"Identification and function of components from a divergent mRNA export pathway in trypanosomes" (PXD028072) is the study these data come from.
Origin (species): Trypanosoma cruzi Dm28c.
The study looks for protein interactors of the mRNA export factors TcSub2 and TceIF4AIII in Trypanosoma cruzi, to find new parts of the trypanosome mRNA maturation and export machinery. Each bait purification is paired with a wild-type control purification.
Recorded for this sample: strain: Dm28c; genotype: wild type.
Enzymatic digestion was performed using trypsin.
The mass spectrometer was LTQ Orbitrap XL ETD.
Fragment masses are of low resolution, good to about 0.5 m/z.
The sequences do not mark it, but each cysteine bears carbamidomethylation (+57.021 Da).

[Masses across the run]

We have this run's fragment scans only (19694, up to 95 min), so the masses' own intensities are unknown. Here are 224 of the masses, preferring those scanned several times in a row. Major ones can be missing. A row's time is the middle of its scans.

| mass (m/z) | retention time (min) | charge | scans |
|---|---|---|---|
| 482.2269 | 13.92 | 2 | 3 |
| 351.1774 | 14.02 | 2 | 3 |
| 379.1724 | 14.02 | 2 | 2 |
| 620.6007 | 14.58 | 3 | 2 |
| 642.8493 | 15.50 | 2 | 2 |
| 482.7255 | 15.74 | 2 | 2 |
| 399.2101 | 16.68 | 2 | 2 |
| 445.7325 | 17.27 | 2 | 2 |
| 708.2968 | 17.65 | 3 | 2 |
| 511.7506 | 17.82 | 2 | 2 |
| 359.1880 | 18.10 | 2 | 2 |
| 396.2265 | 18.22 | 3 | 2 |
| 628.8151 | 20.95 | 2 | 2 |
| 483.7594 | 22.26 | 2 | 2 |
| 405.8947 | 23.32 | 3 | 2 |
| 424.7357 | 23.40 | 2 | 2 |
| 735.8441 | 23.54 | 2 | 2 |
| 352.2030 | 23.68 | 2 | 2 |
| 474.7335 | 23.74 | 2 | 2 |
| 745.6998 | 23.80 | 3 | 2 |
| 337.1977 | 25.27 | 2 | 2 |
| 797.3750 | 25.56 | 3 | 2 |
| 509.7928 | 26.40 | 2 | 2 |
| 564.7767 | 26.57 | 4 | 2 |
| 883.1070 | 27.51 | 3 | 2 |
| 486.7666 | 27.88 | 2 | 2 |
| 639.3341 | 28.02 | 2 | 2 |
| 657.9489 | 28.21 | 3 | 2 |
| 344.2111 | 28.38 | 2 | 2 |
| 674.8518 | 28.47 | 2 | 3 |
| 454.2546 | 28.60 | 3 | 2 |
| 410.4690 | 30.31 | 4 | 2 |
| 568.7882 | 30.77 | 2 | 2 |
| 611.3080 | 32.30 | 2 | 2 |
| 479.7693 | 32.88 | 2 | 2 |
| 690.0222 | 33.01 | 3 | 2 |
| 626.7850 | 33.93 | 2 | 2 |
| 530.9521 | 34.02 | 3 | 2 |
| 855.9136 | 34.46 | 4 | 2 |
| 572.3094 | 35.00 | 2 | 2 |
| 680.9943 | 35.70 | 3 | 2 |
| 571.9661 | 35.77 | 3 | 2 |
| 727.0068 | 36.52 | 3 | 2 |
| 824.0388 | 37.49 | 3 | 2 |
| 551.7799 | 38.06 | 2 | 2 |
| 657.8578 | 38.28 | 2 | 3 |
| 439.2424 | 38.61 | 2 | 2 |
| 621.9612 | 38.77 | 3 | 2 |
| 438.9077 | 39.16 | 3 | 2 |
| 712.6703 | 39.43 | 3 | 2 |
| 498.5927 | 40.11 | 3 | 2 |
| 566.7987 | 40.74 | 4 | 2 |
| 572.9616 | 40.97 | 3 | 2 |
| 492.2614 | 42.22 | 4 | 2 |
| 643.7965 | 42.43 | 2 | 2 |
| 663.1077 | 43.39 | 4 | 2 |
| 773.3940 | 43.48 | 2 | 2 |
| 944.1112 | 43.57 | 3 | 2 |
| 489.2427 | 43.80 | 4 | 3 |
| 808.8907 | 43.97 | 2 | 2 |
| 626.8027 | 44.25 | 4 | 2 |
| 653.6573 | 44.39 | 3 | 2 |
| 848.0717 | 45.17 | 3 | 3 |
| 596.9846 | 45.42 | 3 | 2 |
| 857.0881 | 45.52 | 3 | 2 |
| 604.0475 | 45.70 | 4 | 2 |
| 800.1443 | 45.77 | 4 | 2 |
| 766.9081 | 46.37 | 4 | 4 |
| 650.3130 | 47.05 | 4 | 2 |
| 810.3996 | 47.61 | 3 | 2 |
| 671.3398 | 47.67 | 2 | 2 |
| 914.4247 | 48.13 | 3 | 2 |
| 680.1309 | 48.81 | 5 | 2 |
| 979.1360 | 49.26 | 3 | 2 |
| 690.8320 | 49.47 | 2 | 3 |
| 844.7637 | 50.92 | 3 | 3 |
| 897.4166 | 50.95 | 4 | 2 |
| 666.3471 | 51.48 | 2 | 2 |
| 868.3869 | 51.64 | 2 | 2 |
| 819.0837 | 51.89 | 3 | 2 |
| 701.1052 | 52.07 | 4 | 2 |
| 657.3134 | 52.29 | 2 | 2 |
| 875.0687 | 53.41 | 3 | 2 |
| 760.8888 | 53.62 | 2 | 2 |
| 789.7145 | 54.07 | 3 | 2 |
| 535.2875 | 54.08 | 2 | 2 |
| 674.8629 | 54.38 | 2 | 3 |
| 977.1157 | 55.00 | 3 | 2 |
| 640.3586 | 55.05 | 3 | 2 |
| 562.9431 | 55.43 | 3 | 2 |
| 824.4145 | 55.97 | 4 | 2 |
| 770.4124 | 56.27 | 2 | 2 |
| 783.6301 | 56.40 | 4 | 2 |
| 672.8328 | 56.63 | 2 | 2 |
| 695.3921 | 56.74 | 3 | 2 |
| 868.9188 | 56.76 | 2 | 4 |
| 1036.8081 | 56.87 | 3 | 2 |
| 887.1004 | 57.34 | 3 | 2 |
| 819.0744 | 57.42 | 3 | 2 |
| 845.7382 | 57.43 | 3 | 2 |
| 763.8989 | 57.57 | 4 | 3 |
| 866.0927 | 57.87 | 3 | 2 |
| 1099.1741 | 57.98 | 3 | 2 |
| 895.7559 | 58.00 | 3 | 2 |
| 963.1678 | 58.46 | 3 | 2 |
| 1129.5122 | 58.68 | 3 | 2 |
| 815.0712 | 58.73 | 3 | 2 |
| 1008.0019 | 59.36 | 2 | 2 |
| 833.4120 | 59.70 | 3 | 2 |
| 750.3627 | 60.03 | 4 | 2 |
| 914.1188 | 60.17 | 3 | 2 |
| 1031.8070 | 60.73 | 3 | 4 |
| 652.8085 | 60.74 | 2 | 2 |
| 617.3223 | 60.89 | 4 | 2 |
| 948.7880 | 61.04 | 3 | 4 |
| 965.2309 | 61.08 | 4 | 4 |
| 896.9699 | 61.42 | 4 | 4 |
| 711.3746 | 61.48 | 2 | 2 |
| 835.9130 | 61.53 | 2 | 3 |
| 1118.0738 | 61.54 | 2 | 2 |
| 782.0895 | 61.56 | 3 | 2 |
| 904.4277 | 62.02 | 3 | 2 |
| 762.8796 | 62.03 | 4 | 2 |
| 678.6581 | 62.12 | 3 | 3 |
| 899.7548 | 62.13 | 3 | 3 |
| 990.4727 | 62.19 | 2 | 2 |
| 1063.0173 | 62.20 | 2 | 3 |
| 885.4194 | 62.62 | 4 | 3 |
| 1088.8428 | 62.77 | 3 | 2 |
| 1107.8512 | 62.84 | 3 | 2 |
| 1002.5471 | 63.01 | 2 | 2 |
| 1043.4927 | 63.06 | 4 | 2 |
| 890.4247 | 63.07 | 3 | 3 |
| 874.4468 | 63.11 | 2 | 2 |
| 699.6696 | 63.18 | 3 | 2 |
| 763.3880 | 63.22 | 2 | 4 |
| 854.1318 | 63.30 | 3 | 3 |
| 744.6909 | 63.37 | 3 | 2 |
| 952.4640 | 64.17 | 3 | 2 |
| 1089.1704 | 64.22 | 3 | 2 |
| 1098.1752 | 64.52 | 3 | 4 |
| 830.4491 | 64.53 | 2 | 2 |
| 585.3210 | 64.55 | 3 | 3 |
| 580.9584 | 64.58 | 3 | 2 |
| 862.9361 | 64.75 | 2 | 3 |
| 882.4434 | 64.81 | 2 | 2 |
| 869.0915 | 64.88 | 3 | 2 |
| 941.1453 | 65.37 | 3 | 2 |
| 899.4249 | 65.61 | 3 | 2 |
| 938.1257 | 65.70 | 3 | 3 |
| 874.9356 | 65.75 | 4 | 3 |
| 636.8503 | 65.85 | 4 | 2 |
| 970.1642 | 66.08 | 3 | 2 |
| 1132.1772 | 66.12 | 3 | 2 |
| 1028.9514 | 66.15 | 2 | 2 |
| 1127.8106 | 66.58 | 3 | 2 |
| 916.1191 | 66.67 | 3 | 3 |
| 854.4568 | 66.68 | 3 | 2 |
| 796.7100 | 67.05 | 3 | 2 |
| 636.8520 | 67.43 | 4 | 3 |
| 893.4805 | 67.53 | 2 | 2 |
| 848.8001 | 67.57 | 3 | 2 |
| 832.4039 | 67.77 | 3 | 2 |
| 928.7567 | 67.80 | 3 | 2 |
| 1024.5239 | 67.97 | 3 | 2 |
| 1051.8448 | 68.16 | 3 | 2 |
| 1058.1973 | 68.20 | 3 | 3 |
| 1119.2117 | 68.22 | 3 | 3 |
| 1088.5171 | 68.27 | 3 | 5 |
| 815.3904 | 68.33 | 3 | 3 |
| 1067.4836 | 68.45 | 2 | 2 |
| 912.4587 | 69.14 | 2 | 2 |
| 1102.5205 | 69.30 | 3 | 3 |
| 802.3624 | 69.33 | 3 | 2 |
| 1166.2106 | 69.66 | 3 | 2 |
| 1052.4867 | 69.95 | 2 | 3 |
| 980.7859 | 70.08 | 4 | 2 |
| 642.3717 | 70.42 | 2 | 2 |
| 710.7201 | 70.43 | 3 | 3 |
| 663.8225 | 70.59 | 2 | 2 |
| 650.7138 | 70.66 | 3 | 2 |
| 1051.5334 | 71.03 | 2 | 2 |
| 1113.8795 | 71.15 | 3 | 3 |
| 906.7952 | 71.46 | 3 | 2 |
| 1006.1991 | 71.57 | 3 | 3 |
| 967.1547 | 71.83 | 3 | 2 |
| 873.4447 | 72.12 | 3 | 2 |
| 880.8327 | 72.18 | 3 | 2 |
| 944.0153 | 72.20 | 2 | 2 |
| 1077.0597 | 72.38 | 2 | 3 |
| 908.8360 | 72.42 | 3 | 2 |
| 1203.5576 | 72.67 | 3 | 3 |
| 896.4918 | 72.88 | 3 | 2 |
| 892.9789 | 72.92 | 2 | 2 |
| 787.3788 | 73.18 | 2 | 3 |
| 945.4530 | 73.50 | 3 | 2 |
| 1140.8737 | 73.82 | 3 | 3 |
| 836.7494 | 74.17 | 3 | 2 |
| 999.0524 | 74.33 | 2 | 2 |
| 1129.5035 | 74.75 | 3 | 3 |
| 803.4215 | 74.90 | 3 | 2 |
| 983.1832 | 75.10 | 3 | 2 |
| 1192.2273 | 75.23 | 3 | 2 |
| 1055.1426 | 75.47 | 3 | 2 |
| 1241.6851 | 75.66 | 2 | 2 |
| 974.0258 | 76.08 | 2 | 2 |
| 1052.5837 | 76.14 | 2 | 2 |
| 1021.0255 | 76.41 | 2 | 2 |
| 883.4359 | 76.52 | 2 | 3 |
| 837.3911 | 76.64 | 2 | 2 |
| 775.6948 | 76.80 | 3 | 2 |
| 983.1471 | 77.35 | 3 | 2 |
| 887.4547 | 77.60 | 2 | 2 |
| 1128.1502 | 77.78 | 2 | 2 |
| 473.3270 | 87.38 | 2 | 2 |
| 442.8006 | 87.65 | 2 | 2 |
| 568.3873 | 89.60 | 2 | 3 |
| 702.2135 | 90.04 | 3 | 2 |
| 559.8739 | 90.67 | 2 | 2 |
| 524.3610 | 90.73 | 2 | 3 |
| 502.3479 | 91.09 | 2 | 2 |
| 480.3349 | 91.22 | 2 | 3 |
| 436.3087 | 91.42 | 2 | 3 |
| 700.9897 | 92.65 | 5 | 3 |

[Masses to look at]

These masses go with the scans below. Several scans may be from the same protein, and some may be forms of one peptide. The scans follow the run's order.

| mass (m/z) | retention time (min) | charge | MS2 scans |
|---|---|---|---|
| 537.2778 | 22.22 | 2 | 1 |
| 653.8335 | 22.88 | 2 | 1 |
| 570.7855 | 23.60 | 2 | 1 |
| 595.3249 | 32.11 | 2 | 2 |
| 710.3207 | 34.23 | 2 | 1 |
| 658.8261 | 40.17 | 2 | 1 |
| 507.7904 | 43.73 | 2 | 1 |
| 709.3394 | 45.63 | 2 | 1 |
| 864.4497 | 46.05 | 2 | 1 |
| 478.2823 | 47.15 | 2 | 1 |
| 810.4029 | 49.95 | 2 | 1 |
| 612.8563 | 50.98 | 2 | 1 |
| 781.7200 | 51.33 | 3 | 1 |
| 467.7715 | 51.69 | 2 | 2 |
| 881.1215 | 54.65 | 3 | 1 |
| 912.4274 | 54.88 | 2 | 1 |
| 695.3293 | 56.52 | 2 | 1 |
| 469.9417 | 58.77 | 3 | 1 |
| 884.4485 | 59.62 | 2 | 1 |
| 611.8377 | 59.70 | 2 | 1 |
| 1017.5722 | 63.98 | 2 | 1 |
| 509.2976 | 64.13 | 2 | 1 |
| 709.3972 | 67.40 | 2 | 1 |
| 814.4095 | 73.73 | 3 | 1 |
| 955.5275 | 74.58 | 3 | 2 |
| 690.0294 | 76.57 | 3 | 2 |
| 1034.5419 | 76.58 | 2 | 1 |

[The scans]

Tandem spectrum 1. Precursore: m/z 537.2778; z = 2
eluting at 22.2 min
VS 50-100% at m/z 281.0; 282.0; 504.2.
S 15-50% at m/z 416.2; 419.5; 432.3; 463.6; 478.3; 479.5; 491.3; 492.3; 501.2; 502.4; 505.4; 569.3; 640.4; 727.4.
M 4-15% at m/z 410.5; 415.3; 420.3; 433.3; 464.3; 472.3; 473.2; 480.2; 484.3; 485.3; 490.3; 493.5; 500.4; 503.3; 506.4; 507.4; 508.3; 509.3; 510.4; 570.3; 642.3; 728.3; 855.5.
First choice: FAQSAHGTVR
Reliability: 99%
Peak identities: 416.2 is b4-H2O | 419.5 is y8-H2O^2 | 432.3 is y4 | 433.3 is y4 iso1 | 569.3 is y5 | 570.3 is y5 iso1 | 640.4 is y6 | 642.3 is b6 | 727.4 is y7 | 728.3 is y7 iso1 | 855.5 is y8

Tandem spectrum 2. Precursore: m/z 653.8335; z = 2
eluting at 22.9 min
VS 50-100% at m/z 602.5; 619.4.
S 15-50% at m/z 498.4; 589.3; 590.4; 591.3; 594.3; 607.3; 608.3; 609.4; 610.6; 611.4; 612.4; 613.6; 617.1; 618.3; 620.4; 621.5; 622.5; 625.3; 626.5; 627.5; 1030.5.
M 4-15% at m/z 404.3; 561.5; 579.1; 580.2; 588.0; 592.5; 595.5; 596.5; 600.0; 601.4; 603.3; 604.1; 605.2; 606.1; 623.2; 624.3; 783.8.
First choice: KGESSSTSIAPSR
Reliability: 60%
Peak identities: 561.5 is y11^2

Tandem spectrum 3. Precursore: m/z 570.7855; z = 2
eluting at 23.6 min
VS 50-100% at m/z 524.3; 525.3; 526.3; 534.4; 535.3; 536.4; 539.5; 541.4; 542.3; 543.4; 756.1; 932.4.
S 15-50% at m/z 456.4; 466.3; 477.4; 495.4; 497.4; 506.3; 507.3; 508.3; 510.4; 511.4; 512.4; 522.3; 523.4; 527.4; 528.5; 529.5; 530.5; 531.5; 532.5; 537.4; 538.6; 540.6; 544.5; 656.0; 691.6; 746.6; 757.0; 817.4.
First choice: AHDAAEAVAASK
Reliability: 98%
Peak identities: 466.3 is b5 | 535.3 is y11^2 | 746.6 is y8 | 817.4 is y9 | 932.4 is y10

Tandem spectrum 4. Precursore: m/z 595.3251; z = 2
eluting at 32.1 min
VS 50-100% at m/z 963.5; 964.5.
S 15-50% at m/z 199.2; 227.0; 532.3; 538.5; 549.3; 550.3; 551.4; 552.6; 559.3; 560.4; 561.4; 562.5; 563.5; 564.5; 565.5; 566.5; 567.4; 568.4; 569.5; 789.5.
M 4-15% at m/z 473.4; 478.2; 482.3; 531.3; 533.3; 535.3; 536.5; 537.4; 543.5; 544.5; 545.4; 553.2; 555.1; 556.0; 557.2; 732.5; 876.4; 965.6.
First choice: IISSGGSLQAEK
Reliability: 90%
Peak identities: 199.2 is a2 | 227.0 is b2 | 482.3 is y10^2 | 732.5 is y7 | 789.5 is y8 | 876.4 is y9 | 963.5 is y10 | 964.5 is y10 iso1

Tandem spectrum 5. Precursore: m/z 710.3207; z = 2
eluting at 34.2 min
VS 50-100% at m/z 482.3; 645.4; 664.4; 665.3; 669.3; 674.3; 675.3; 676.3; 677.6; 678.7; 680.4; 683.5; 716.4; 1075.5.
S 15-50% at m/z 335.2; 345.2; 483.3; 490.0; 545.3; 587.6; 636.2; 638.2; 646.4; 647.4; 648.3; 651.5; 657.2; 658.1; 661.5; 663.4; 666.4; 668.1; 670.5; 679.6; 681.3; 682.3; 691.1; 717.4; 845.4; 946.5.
First choice: NMVETEPVQGCR
Reliability: 90%
Peak identities: 335.2 is y2 | 345.2 is b3 | 587.6 is y10^2 | 716.4 is y6 | 717.4 is y6 iso1 | 845.4 is y7 | 946.5 is y8 | 1075.5 is y9

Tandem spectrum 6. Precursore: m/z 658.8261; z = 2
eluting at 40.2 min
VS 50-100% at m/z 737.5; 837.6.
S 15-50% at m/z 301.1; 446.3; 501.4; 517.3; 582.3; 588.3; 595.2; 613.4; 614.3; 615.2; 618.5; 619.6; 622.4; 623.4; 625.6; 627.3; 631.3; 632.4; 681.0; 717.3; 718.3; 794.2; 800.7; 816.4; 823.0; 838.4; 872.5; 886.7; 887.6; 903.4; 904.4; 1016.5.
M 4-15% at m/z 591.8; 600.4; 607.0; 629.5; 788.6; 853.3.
First choice: NGELSVEAAAEAR
Reliability: 99%
Peak identities: 301.1 is b3 | 446.3 is y4 | 501.4 is b5 | 517.3 is y5 | 582.3 is b6-H2O | 588.3 is y6 | 600.4 is b6 | 717.3 is y7 | 718.3 is y7 iso1 | 816.4 is y8 | 903.4 is y9 | 904.4 is y9 iso1 | 1016.5 is y10

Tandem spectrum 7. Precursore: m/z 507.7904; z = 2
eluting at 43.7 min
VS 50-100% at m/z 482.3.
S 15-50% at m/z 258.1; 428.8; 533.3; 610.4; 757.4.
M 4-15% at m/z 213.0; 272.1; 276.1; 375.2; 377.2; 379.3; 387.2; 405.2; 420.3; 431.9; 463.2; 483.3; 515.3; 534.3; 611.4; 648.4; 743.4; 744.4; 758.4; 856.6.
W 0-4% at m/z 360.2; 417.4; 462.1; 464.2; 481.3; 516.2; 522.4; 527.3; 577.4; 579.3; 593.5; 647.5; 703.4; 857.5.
First choice: SAVFQPIPR
Reliability: 99%
Peak identities: 258.1 is b3 | 272.1 is y2 | 379.3 is y6^2 | 387.2 is b4-H2O | 405.2 is b4 | 428.8 is y7^2 | 482.3 is y4 | 483.3 is y4 iso1 | 515.3 is b5-H2O | 533.3 is b5 | 534.3 is b5 iso1 | 610.4 is y5 | 611.4 is y5 iso1 | 743.4 is b7 | 744.4 is b7 iso1 | 757.4 is y6 | 758.4 is y6 iso1 | 856.6 is y7

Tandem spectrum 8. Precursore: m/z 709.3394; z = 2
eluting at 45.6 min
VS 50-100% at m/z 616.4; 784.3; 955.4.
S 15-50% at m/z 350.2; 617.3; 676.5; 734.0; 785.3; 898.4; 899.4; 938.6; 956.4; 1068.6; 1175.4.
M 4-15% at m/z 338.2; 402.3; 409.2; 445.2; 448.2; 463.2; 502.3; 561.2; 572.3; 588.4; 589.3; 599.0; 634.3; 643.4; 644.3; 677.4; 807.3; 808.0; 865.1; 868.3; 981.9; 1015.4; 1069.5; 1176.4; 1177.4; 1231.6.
First choice: SVYLGNPDYAYR
Reliability: 99%
Peak identities: 338.2 is y2 | 350.2 is b3 | 409.2 is y3 | 445.2 is b4-H2O | 463.2 is b4 | 502.3 is b5-H2O | 572.3 is y4 | 616.4 is y10^2 | 634.3 is b6 | 784.3 is y6 | 785.3 is y6 iso1 | 898.4 is y7 | 899.4 is y7 iso1 | 955.4 is y8 | 956.4 is y8 iso1 | 1068.6 is y9 | 1069.5 is y9 iso1 | 1231.6 is y10

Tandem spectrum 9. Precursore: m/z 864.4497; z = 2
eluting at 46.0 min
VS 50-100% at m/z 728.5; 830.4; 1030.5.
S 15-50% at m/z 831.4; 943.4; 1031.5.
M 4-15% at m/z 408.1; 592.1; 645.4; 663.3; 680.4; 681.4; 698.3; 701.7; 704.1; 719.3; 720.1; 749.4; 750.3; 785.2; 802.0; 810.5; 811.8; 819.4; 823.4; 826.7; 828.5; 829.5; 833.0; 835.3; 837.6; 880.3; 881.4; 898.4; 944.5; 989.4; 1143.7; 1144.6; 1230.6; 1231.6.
First choice: ASNPQSISLPTGATVER
Reliability: 90%
Peak identities: 698.3 is b7 | 719.3 is y14-H2O^2 | 728.5 is y14^2 | 785.2 is b8 | 830.4 is y8 | 831.4 is y8 iso1 | 880.3 is b9-H2O | 898.4 is b9 | 943.4 is y9 | 944.5 is y9 iso1 | 1030.5 is y10 | 1031.5 is y10 iso1 | 1143.7 is y11 | 1144.6 is y11 iso1 | 1230.6 is y12 | 1231.6 is y12 iso1

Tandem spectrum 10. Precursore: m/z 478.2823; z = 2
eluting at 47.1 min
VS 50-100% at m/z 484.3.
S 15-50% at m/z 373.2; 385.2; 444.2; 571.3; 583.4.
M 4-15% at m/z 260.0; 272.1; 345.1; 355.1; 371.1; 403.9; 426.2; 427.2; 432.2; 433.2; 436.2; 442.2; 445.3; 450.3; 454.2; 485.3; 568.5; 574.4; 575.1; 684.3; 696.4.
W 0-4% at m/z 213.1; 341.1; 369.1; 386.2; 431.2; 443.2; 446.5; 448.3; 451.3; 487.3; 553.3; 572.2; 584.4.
First choice: SGDLVVLPR
Reliability: 99%
Peak identities: 260.0 is b3 | 272.1 is y2 | 345.1 is a4 | 355.1 is b4-H2O | 373.2 is b4 | 385.2 is y3 | 386.2 is y3 iso1 | 444.2 is a5 | 454.2 is b5-H2O | 484.3 is y4 | 485.3 is y4 iso1 | 553.3 is b6-H2O | 571.3 is b6 | 572.2 is b6 iso1 | 583.4 is y5 | 584.4 is y5 iso1 | 684.3 is b7 | 696.4 is y6

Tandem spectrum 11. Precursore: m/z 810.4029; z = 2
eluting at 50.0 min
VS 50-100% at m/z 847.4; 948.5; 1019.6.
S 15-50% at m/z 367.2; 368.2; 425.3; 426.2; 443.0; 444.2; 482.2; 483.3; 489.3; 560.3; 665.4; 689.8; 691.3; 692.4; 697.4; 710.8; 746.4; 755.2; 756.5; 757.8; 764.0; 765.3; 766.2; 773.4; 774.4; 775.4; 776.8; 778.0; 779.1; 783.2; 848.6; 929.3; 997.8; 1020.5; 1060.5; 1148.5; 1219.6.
First choice: AEAEAEATGVMAAAISK
Reliability: 99%
Peak identities: 444.2 is a5 | 489.3 is y5 | 560.3 is y6 | 691.3 is y7 | 692.4 is y7 iso1 | 710.8 is y15^2 | 755.2 is b8-H2O | 773.4 is b8 or y8-NH3 | 847.4 is y9 | 848.6 is y9 iso1 | 929.3 is b10 | 948.5 is y10 | 1019.6 is y11 | 1020.5 is y11 iso1 | 1060.5 is b11 | 1148.5 is y12 | 1219.6 is y13

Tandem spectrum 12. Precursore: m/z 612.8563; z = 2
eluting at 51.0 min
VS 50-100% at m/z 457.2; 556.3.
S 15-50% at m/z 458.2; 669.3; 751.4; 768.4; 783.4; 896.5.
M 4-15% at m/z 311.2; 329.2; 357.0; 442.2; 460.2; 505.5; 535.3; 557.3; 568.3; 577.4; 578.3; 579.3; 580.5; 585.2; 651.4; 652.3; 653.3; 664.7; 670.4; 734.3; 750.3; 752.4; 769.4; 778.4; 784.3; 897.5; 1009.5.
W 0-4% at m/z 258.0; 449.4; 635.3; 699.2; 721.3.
First choice: NTILNIVPQGR
Reliability: 99%
Peak identities: 311.2 is b3-H2O | 329.2 is b3 | 442.2 is b4 | 457.2 is y4 | 458.2 is y4 iso1 | 505.5 is y9^2 | 556.3 is y5 or b5 | 652.3 is b6-NH3 or y6-NH3 | 669.3 is y6 | 670.4 is y6 iso1 | 750.3 is b7-H2O | 751.4 is b7-NH3 | 752.4 is b7-NH3 iso1 | 768.4 is b7 | 769.4 is b7 iso1 | 783.4 is y7 | 784.3 is y7 iso1 | 896.5 is y8 | 897.5 is y8 iso1 | 1009.5 is y9

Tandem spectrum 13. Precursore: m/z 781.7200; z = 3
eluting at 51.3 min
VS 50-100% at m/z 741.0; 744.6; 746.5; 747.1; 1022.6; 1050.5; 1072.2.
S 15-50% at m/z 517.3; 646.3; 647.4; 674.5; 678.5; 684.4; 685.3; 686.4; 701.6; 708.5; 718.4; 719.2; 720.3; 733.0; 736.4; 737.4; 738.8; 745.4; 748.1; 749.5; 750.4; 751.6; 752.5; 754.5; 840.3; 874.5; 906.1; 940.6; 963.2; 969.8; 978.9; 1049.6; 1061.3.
First choice: VTVSFAPHLEATSEEVEVEGGR
Reliability: 90%
Peak identities: 517.3 is y5 | 646.3 is y6 | 874.5 is y8 | 978.9 is y18^2 | 1022.6 is y19^2 | 1072.2 is y20^2

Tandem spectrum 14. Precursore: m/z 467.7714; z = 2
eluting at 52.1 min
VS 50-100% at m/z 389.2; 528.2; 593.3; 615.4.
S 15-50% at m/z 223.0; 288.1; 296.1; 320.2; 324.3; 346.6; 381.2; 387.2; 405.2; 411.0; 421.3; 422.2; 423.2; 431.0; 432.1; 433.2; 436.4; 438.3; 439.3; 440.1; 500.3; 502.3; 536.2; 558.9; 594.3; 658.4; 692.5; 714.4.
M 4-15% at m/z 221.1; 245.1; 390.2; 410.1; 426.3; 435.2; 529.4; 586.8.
First choice: ELVGFTIR
Reliability: 85%
Peak identities: 288.1 is y2 | 324.3 is b3-H2O | 346.6 is y6^2 | 381.2 is b4-H2O | 389.2 is y3 | 390.2 is y3 iso1 | 528.2 is b5-H2O | 529.4 is b5-H2O iso1 | 536.2 is y4 | 593.3 is y5 | 594.3 is y5 iso1 | 692.5 is y6

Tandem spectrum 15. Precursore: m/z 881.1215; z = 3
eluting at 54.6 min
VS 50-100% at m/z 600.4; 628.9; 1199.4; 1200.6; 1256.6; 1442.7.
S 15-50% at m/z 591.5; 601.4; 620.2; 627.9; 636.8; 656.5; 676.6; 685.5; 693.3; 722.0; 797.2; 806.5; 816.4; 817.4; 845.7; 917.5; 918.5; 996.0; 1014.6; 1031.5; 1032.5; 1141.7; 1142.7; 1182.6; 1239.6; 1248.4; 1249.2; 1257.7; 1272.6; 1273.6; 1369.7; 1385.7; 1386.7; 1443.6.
First choice: FYVSHPPTETILGPANTEDNVLVK
Reliability: 90%
Peak identities: 600.4 is y11^2 | 627.9 is b11-H2O^2 | 628.9 is y12^2 | 636.8 is b11^2 | 685.5 is y13^2 | 693.3 is b12^2 | 722.0 is b13^2 | 816.4 is y7 | 817.4 is y7 iso1 | 917.5 is y8 | 918.5 is y8 iso1 | 996.0 is y19-NH3^2 or y19-H2O^2 | 1014.6 is y9-NH3 | 1031.5 is y9 | 1032.5 is y9 iso1 | 1182.6 is y11-NH3 | 1199.4 is y11 | 1248.4 is b23^2 | 1256.6 is y12 | 1257.7 is y12 iso1 | 1272.6 is b11 | 1273.6 is b11 iso1 | 1369.7 is y13 | 1385.7 is b12 | 1386.7 is b12 iso1 | 1442.7 is b13 | 1443.6 is b13 iso1

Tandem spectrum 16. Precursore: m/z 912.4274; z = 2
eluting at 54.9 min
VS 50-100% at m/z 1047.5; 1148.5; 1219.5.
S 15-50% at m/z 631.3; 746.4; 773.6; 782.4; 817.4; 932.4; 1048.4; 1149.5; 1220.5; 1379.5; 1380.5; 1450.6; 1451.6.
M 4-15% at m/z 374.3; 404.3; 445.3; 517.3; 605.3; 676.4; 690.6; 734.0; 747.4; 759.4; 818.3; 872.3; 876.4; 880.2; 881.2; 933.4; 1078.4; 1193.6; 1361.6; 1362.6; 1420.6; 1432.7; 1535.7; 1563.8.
First choice: FLLACATDDADNLDAAK
Reliability: 99%
Peak identities: 374.3 is b3 | 404.3 is y4 | 445.3 is b4 | 517.3 is y5 | 605.3 is b5 | 631.3 is y6 | 676.4 is b6 | 690.6 is y13^2 | 746.4 is y7 | 747.4 is y7 iso1 | 759.4 is b7-H2O | 782.4 is y15^2 | 817.4 is y8 | 818.3 is y8 iso1 | 932.4 is y9 | 933.4 is y9 iso1 | 1047.5 is y10 | 1048.4 is y10 iso1 | 1078.4 is b10 | 1148.5 is y11 | 1149.5 is y11 iso1 | 1193.6 is b11 | 1219.5 is y12 | 1220.5 is y12 iso1 | 1361.6 is y13-H2O | 1362.6 is y13-NH3 | 1379.5 is y13 | 1380.5 is y13 iso1 | 1420.6 is b13 | 1432.7 is y14-H2O | 1450.6 is y14 | 1451.6 is y14 iso1 | 1535.7 is b14 | 1563.8 is y15

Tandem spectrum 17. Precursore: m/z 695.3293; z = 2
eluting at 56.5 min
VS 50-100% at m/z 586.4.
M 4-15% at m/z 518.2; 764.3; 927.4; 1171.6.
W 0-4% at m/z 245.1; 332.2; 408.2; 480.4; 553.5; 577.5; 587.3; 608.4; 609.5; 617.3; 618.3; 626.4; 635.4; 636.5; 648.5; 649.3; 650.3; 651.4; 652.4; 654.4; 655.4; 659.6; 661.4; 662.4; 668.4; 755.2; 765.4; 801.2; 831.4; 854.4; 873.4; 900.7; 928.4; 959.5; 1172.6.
First choice: SMPFYFVGENAK
Reliability: 99%
Peak identities: 332.2 is y3 | 518.2 is y5 | 577.5 is y10-H2O^2 | 586.4 is y10^2 | 617.3 is y6 | 618.3 is y6 iso1 | 764.3 is y7 | 765.4 is y7 iso1 | 927.4 is y8 | 928.4 is y8 iso1 | 1171.6 is y10

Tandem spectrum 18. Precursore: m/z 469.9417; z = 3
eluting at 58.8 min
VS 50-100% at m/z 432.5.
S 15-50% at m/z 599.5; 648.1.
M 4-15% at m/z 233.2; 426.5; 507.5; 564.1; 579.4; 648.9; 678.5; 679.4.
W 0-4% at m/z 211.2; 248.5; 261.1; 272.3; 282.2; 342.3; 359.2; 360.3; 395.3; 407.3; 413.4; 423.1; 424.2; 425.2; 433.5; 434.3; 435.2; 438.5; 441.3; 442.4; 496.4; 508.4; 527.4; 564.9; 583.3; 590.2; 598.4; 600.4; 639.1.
First choice: IPAIFAVLSHSPR
Reliability: 99%
Peak identities: 359.2 is y3 | 395.3 is b4 | 432.5 is y12^3 | 507.5 is y9^2 | 564.1 is y10^2 | 599.5 is y11^2 | 648.1 is y12^2 | 678.5 is y6-H2O | 679.4 is y6-H2O iso1

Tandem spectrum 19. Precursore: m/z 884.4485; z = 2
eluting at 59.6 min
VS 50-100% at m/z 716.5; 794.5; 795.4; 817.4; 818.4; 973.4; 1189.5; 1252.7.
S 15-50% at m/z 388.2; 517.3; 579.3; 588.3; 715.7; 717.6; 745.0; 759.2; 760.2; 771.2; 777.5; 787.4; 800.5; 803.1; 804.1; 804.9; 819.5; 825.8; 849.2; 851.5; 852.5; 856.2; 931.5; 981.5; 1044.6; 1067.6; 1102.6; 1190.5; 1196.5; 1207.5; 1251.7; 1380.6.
First choice: (-17.03)-QLILQSEGEAQAEVNR
Reliability: 99%
Peak identities: 388.2 is y3 | 517.3 is y4 | 579.3 is b5 | 588.3 is y5 | 715.7 is y13^2 | 716.5 is y6 | 717.6 is y6 iso1 | 777.5 is b7-H2O | 787.4 is y7 | 795.4 is b7 | 973.4 is y9 | 981.5 is b9 | 1102.6 is y10 | 1189.5 is y11 | 1190.5 is y11 iso1 | 1251.7 is b12 | 1380.6 is b13

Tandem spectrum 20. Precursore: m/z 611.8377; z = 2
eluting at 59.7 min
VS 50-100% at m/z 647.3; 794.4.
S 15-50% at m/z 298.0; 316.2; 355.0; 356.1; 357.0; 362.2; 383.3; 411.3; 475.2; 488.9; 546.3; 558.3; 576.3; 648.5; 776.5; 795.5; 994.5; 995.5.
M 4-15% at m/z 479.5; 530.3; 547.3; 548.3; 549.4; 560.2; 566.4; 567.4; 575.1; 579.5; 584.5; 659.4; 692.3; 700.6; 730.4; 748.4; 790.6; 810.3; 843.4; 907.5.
First choice: LDSLFTALTNK
Reliability: 99%
Peak identities: 298.0 is b3-H2O | 316.2 is b3 | 362.2 is y3 | 411.3 is b4-H2O | 475.2 is y4 | 488.9 is y9-H2O^2 | 546.3 is y5 | 547.3 is y5 iso1 | 548.3 is a5 | 558.3 is b5-H2O | 576.3 is b5 | 647.3 is y6 | 648.5 is y6 iso1 | 659.4 is b6-H2O | 730.4 is b7-H2O | 748.4 is b7 | 794.4 is y7 | 795.5 is y7 iso1 | 843.4 is b8-H2O | 907.5 is y8 | 994.5 is y9 | 995.5 is y9 iso1

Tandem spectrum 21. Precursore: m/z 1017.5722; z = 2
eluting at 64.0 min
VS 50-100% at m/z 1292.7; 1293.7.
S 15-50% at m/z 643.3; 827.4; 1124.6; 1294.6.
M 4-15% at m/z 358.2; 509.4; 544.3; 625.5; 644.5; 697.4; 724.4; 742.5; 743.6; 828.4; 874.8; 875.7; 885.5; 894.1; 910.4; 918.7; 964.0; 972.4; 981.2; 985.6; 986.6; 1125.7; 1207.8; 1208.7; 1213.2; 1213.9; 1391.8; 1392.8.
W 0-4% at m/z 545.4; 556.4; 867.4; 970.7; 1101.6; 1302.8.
First choice: VVSPLFVPAPSIPVSGPAGSR
Reliability: 90%
Peak identities: 544.3 is y6 | 625.5 is b6-H2O | 643.3 is b6 | 644.5 is b6 iso1 | 724.4 is b7-H2O | 742.5 is b7 | 743.6 is b7 iso1 | 827.4 is y9 | 828.4 is y9 iso1 | 874.8 is y18^2 | 910.4 is b9 | 918.7 is y19^2 | 1124.6 is y12 | 1125.7 is y12 iso1 | 1207.8 is b12 | 1292.7 is y14 | 1293.7 is y14 iso1 | 1391.8 is y15 | 1392.8 is y15 iso1

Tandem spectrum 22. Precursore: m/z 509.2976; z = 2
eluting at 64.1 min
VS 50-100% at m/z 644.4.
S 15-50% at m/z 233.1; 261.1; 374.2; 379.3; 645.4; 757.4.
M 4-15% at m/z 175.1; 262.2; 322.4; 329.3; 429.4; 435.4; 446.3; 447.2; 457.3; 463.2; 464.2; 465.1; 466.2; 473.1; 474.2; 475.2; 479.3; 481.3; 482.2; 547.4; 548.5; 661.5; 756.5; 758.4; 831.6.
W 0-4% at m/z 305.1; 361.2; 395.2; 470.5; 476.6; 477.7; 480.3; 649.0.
First choice: LFLPWVSR
Reliability: 99%
Peak identities: 175.1 is y1 | 233.1 is a2 | 261.1 is b2 | 361.2 is y3 | 374.2 is b3 | 379.3 is y6^2 | 547.4 is y4 | 644.4 is y5 | 645.4 is y5 iso1 | 756.5 is b6 | 757.4 is y6 | 758.4 is y6 iso1

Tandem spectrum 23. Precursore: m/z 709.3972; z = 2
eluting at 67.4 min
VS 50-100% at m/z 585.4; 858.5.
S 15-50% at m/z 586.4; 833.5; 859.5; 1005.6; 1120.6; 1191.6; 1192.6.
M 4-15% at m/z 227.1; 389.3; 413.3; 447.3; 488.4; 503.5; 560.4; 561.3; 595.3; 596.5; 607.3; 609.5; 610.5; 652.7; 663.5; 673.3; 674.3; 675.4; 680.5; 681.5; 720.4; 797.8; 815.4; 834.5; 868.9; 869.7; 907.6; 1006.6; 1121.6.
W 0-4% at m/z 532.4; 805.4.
First choice: LLADFCLPVTLR
Reliability: 99%
Peak identities: 227.1 is b2 | 389.3 is y3 | 413.3 is b4 | 488.4 is y4 | 503.5 is y8^2 | 532.4 is a5 | 560.4 is b5 | 561.3 is b5 iso1 | 585.4 is y5 | 586.4 is y5 iso1 | 596.5 is y10^2 | 680.5 is y6-H2O | 681.5 is y6-NH3 | 720.4 is b6 | 805.4 is a7 | 815.4 is b7-H2O | 833.5 is b7 | 834.5 is b7 iso1 | 858.5 is y7 | 859.5 is y7 iso1 | 1005.6 is y8 | 1006.6 is y8 iso1 | 1120.6 is y9 | 1121.6 is y9 iso1 | 1191.6 is y10 | 1192.6 is y10 iso1

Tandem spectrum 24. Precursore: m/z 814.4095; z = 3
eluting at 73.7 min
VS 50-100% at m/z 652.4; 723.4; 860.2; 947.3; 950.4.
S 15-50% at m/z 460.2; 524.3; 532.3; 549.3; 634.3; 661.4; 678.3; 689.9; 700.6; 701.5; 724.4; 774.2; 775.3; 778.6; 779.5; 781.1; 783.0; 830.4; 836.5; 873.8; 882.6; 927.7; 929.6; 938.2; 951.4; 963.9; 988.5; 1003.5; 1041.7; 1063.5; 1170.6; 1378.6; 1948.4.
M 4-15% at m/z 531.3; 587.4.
First choice: ASYNIENPVYNLLNLAQTTM(+15.99)R
Reliability: 99%
Peak identities: 524.3 is y4 | 531.3 is b5-H2O | 532.3 is y9^2 or b5-NH3 | 549.3 is b5 | 634.3 is y5-H2O | 652.4 is y5 | 661.4 is b6-NH3 | 678.3 is b6 | 689.9 is b12^2 | 723.4 is y6 | 724.4 is y6 iso1 | 775.3 is b7-NH3 | 836.5 is y7 | 860.2 is b15^2 | 882.6 is y15^2 | 938.2 is y16-H2O^2 | 947.3 is y16^2 | 950.4 is y8 | 951.4 is y8 iso1 | 988.5 is b9 | 1003.5 is y17^2 | 1063.5 is y9 | 1378.6 is b12

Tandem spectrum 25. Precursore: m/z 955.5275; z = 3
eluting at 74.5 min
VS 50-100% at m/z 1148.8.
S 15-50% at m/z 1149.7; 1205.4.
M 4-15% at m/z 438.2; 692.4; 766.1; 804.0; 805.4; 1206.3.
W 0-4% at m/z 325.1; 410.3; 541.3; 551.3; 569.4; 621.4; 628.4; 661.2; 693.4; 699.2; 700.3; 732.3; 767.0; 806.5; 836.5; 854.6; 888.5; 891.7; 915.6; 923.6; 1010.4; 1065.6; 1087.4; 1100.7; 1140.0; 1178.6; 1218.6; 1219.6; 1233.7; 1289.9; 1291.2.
First choice: EGVGLLPYQEAGALYALGLIHAPVGVTR
Reliability: 90%
Peak identities: 325.1 is b4-H2O | 438.2 is b5-H2O | 569.4 is b6 | 628.4 is y6 | 836.5 is y8 | 1148.8 is y22^2 | 1205.4 is y23^2

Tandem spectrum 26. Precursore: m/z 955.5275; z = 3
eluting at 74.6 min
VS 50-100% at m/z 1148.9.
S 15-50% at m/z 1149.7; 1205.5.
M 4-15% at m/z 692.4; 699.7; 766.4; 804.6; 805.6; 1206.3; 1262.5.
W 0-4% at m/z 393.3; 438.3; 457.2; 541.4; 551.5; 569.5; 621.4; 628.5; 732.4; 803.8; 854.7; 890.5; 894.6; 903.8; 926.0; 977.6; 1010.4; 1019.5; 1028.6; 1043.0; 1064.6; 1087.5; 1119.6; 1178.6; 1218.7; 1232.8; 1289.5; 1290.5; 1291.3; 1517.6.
Same precursor as scan 25 and at about the same time. Recurring here: scan 25's b6, y6, y22^2 and y23^2.
First choice: EGVGLLPYQEAGALYALGLIHAPVGVTR
Reliability: 90%
Peak identities: 438.3 is b5-H2O | 541.4 is a6 | 569.5 is b6 | 628.5 is y6 | 699.7 is y7 | 766.4 is y22^3 | 1148.9 is y22^2 | 1205.5 is y23^2 | 1232.8 is y12 | 1290.5 is y25^2

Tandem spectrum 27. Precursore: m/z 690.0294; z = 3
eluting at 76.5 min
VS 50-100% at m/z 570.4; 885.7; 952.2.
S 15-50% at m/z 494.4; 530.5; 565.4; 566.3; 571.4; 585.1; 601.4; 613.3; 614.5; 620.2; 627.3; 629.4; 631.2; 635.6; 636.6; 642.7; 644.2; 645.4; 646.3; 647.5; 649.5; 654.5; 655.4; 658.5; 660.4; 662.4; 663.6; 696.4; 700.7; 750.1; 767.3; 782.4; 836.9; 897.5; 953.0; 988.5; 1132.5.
First choice: ALNPPPEQNPLDLVFKEF
Reliability: 90%
Peak identities: 570.4 is y4 | 571.4 is y4 iso1 | 644.2 is b12^2 | 700.7 is b13^2 | 750.1 is b14^2 | 782.4 is y6 | 836.9 is y14^2 | 885.7 is y15^2 | 897.5 is y7 | 952.2 is b17^2

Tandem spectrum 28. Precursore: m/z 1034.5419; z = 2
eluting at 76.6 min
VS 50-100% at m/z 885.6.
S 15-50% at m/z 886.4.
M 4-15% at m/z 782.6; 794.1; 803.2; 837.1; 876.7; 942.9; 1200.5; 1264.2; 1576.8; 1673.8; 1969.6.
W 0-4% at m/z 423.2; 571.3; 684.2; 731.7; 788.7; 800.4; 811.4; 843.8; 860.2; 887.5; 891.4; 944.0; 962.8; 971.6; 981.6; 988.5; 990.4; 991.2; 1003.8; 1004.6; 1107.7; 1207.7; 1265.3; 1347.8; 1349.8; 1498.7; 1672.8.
Same neutral mass as scan 27, at another charge and at about the same time. Shared peaks include scan 27's y6, y14^2 and y15^2.
First choice: ALNPPPEQNPLDLVFKEF
Reliability: 99%
Peak identities: 423.2 is y3 | 782.6 is y6 | 788.7 is y13^2 | 837.1 is y14^2 | 885.6 is y15^2 | 942.9 is y16^2 or b17-H2O^2 | 1107.7 is y9 | 1349.8 is y11 | 1498.7 is b14 | 1672.8 is y14 | 1673.8 is y14 iso1

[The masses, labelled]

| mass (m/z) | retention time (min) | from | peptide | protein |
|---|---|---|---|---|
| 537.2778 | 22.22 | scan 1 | FAQSAHGTVR | Thioredoxin (V5BFX1) |
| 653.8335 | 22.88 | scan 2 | KGESSSTSIAPSR (uncertain) | HEAT repeat-containing protein 1 (A0A2V2VHR2), if the peptide is right |
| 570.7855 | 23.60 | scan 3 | AHDAAEAVAASK | Proteasome regulatory non-ATPase subunit 2 (V5AV92) |
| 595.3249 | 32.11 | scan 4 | IISSGGSLQAEK | HEAT repeat-containing protein 1 (A0A2V2VHR2) |
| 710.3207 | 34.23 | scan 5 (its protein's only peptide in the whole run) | NMVETEPVQGCR | histidine--tRNA ligase (V5BGT0) (rests on one peptide) |
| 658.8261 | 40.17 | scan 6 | NGELSVEAAAEAR | acireductone dioxygenase (Fe(2+)-requiring) (V5D947) |
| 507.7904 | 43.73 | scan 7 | SAVFQPIPR | acireductone dioxygenase (Fe(2+)-requiring) (V5D947) |
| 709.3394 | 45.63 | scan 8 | SVYLGNPDYAYR | acireductone dioxygenase (Fe(2+)-requiring) (V5D947) |
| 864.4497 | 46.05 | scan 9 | ASNPQSISLPTGATVER | Uncharacterized protein (V5AYE8) |
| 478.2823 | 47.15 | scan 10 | SGDLVVLPR | acireductone dioxygenase (Fe(2+)-requiring) (V5D947) |
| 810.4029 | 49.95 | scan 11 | AEAEAEATGVMAAAISK | SPFH domain protein (V5BBU5) |
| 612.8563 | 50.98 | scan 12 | NTILNIVPQGR | SPFH domain protein (V5BBU5) |
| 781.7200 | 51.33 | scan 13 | VTVSFAPHLEATSEEVEVEGGR | Uncharacterized protein (V5AYE8) |
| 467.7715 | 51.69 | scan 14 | ELVGFTIR | Proteasome regulatory non-ATPase subunit 2 (V5AV92) |
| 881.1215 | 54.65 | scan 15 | FYVSHPPTETILGPANTEDNVLVK | acireductone dioxygenase (Fe(2+)-requiring) (V5D947) |
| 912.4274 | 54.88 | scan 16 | FLLACATDDADNLDAAK | Thioredoxin (V5BFX1) |
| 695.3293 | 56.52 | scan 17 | SMPFYFVGENAK | Thioredoxin (V5BFX1) |
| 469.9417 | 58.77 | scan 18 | IPAIFAVLSHSPR | Thioredoxin (V5BFX1) |
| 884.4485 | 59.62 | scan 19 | (-17.03)-QLILQSEGEAQAEVNR | SPFH domain protein (V5BBU5) |
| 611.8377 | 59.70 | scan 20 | LDSLFTALTNK | Proteasome regulatory non-ATPase subunit 2 (V5AV92) |
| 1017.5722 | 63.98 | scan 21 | VVSPLFVPAPSIPVSGPAGSR | HEAT repeat-containing protein 1 (A0A2V2VHR2) |
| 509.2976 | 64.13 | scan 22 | LFLPWVSR | HEAT repeat-containing protein 1 (A0A2V2VHR2) |
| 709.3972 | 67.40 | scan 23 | LLADFCLPVTLR | Thioredoxin (V5BFX1) |
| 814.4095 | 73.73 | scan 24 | ASYNIENPVYNLLNLAQTTM(+15.99)R | SPFH domain protein (V5BBU5) |
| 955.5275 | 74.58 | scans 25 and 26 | EGVGLLPYQEAGALYALGLIHAPVGVTR | Proteasome regulatory non-ATPase subunit 2 (V5AV92) |
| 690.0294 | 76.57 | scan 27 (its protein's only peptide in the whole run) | ALNPPPEQNPLDLVFKEF | Ribosome biogenesis protein (V5C1R2) (rests on one peptide) |
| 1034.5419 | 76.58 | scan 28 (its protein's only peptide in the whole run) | ALNPPPEQNPLDLVFKEF | Ribosome biogenesis protein (V5C1R2) (rests on one peptide) |

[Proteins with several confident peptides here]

- Scans 1, 16, 17, 18 and 23: 5 peptides of Thioredoxin (TCDM_04728, V5BFX1). These scans cover residues 90-99, 192-204, 207-218, 261-277 and 318-329 of its 441 residues.
- Scans 3, 14, 20, 25 and 26: 4 peptides of Proteasome regulatory non-ATPase subunit 2 (TCDM_07100, V5AV92). These scans cover residues 131-141, 152-159, 424-451 and 854-865 of its 961 residues.
- Scans 4, 21 and 22: 3 peptides of HEAT repeat-containing protein 1 (C4B63_24g172, A0A2V2VHR2). These scans cover residues 1411-1418, 1639-1659 and 2019-2030 of its 2609 residues. Scan 2 may belong here too.
- Scans 6, 7, 8, 10 and 15: 5 peptides of acireductone dioxygenase (Fe(2+)-requiring) (TCDM_08011, V5D947). These scans cover residues 121-129, 153-174, 182-205 and 277-288 of its 331 residues.
- Scans 9 and 13: 2 peptides of Uncharacterized protein (TCDM_05621, V5AYE8). These scans cover residues 209-230 and 282-298 of its 824 residues.
- Scans 11, 12, 19 and 24: 4 peptides of SPFH domain protein (TCDM_08667, V5BBU5). These scans cover residues 89-99, 169-189, 256-271 and 294-310 of its 406 residues.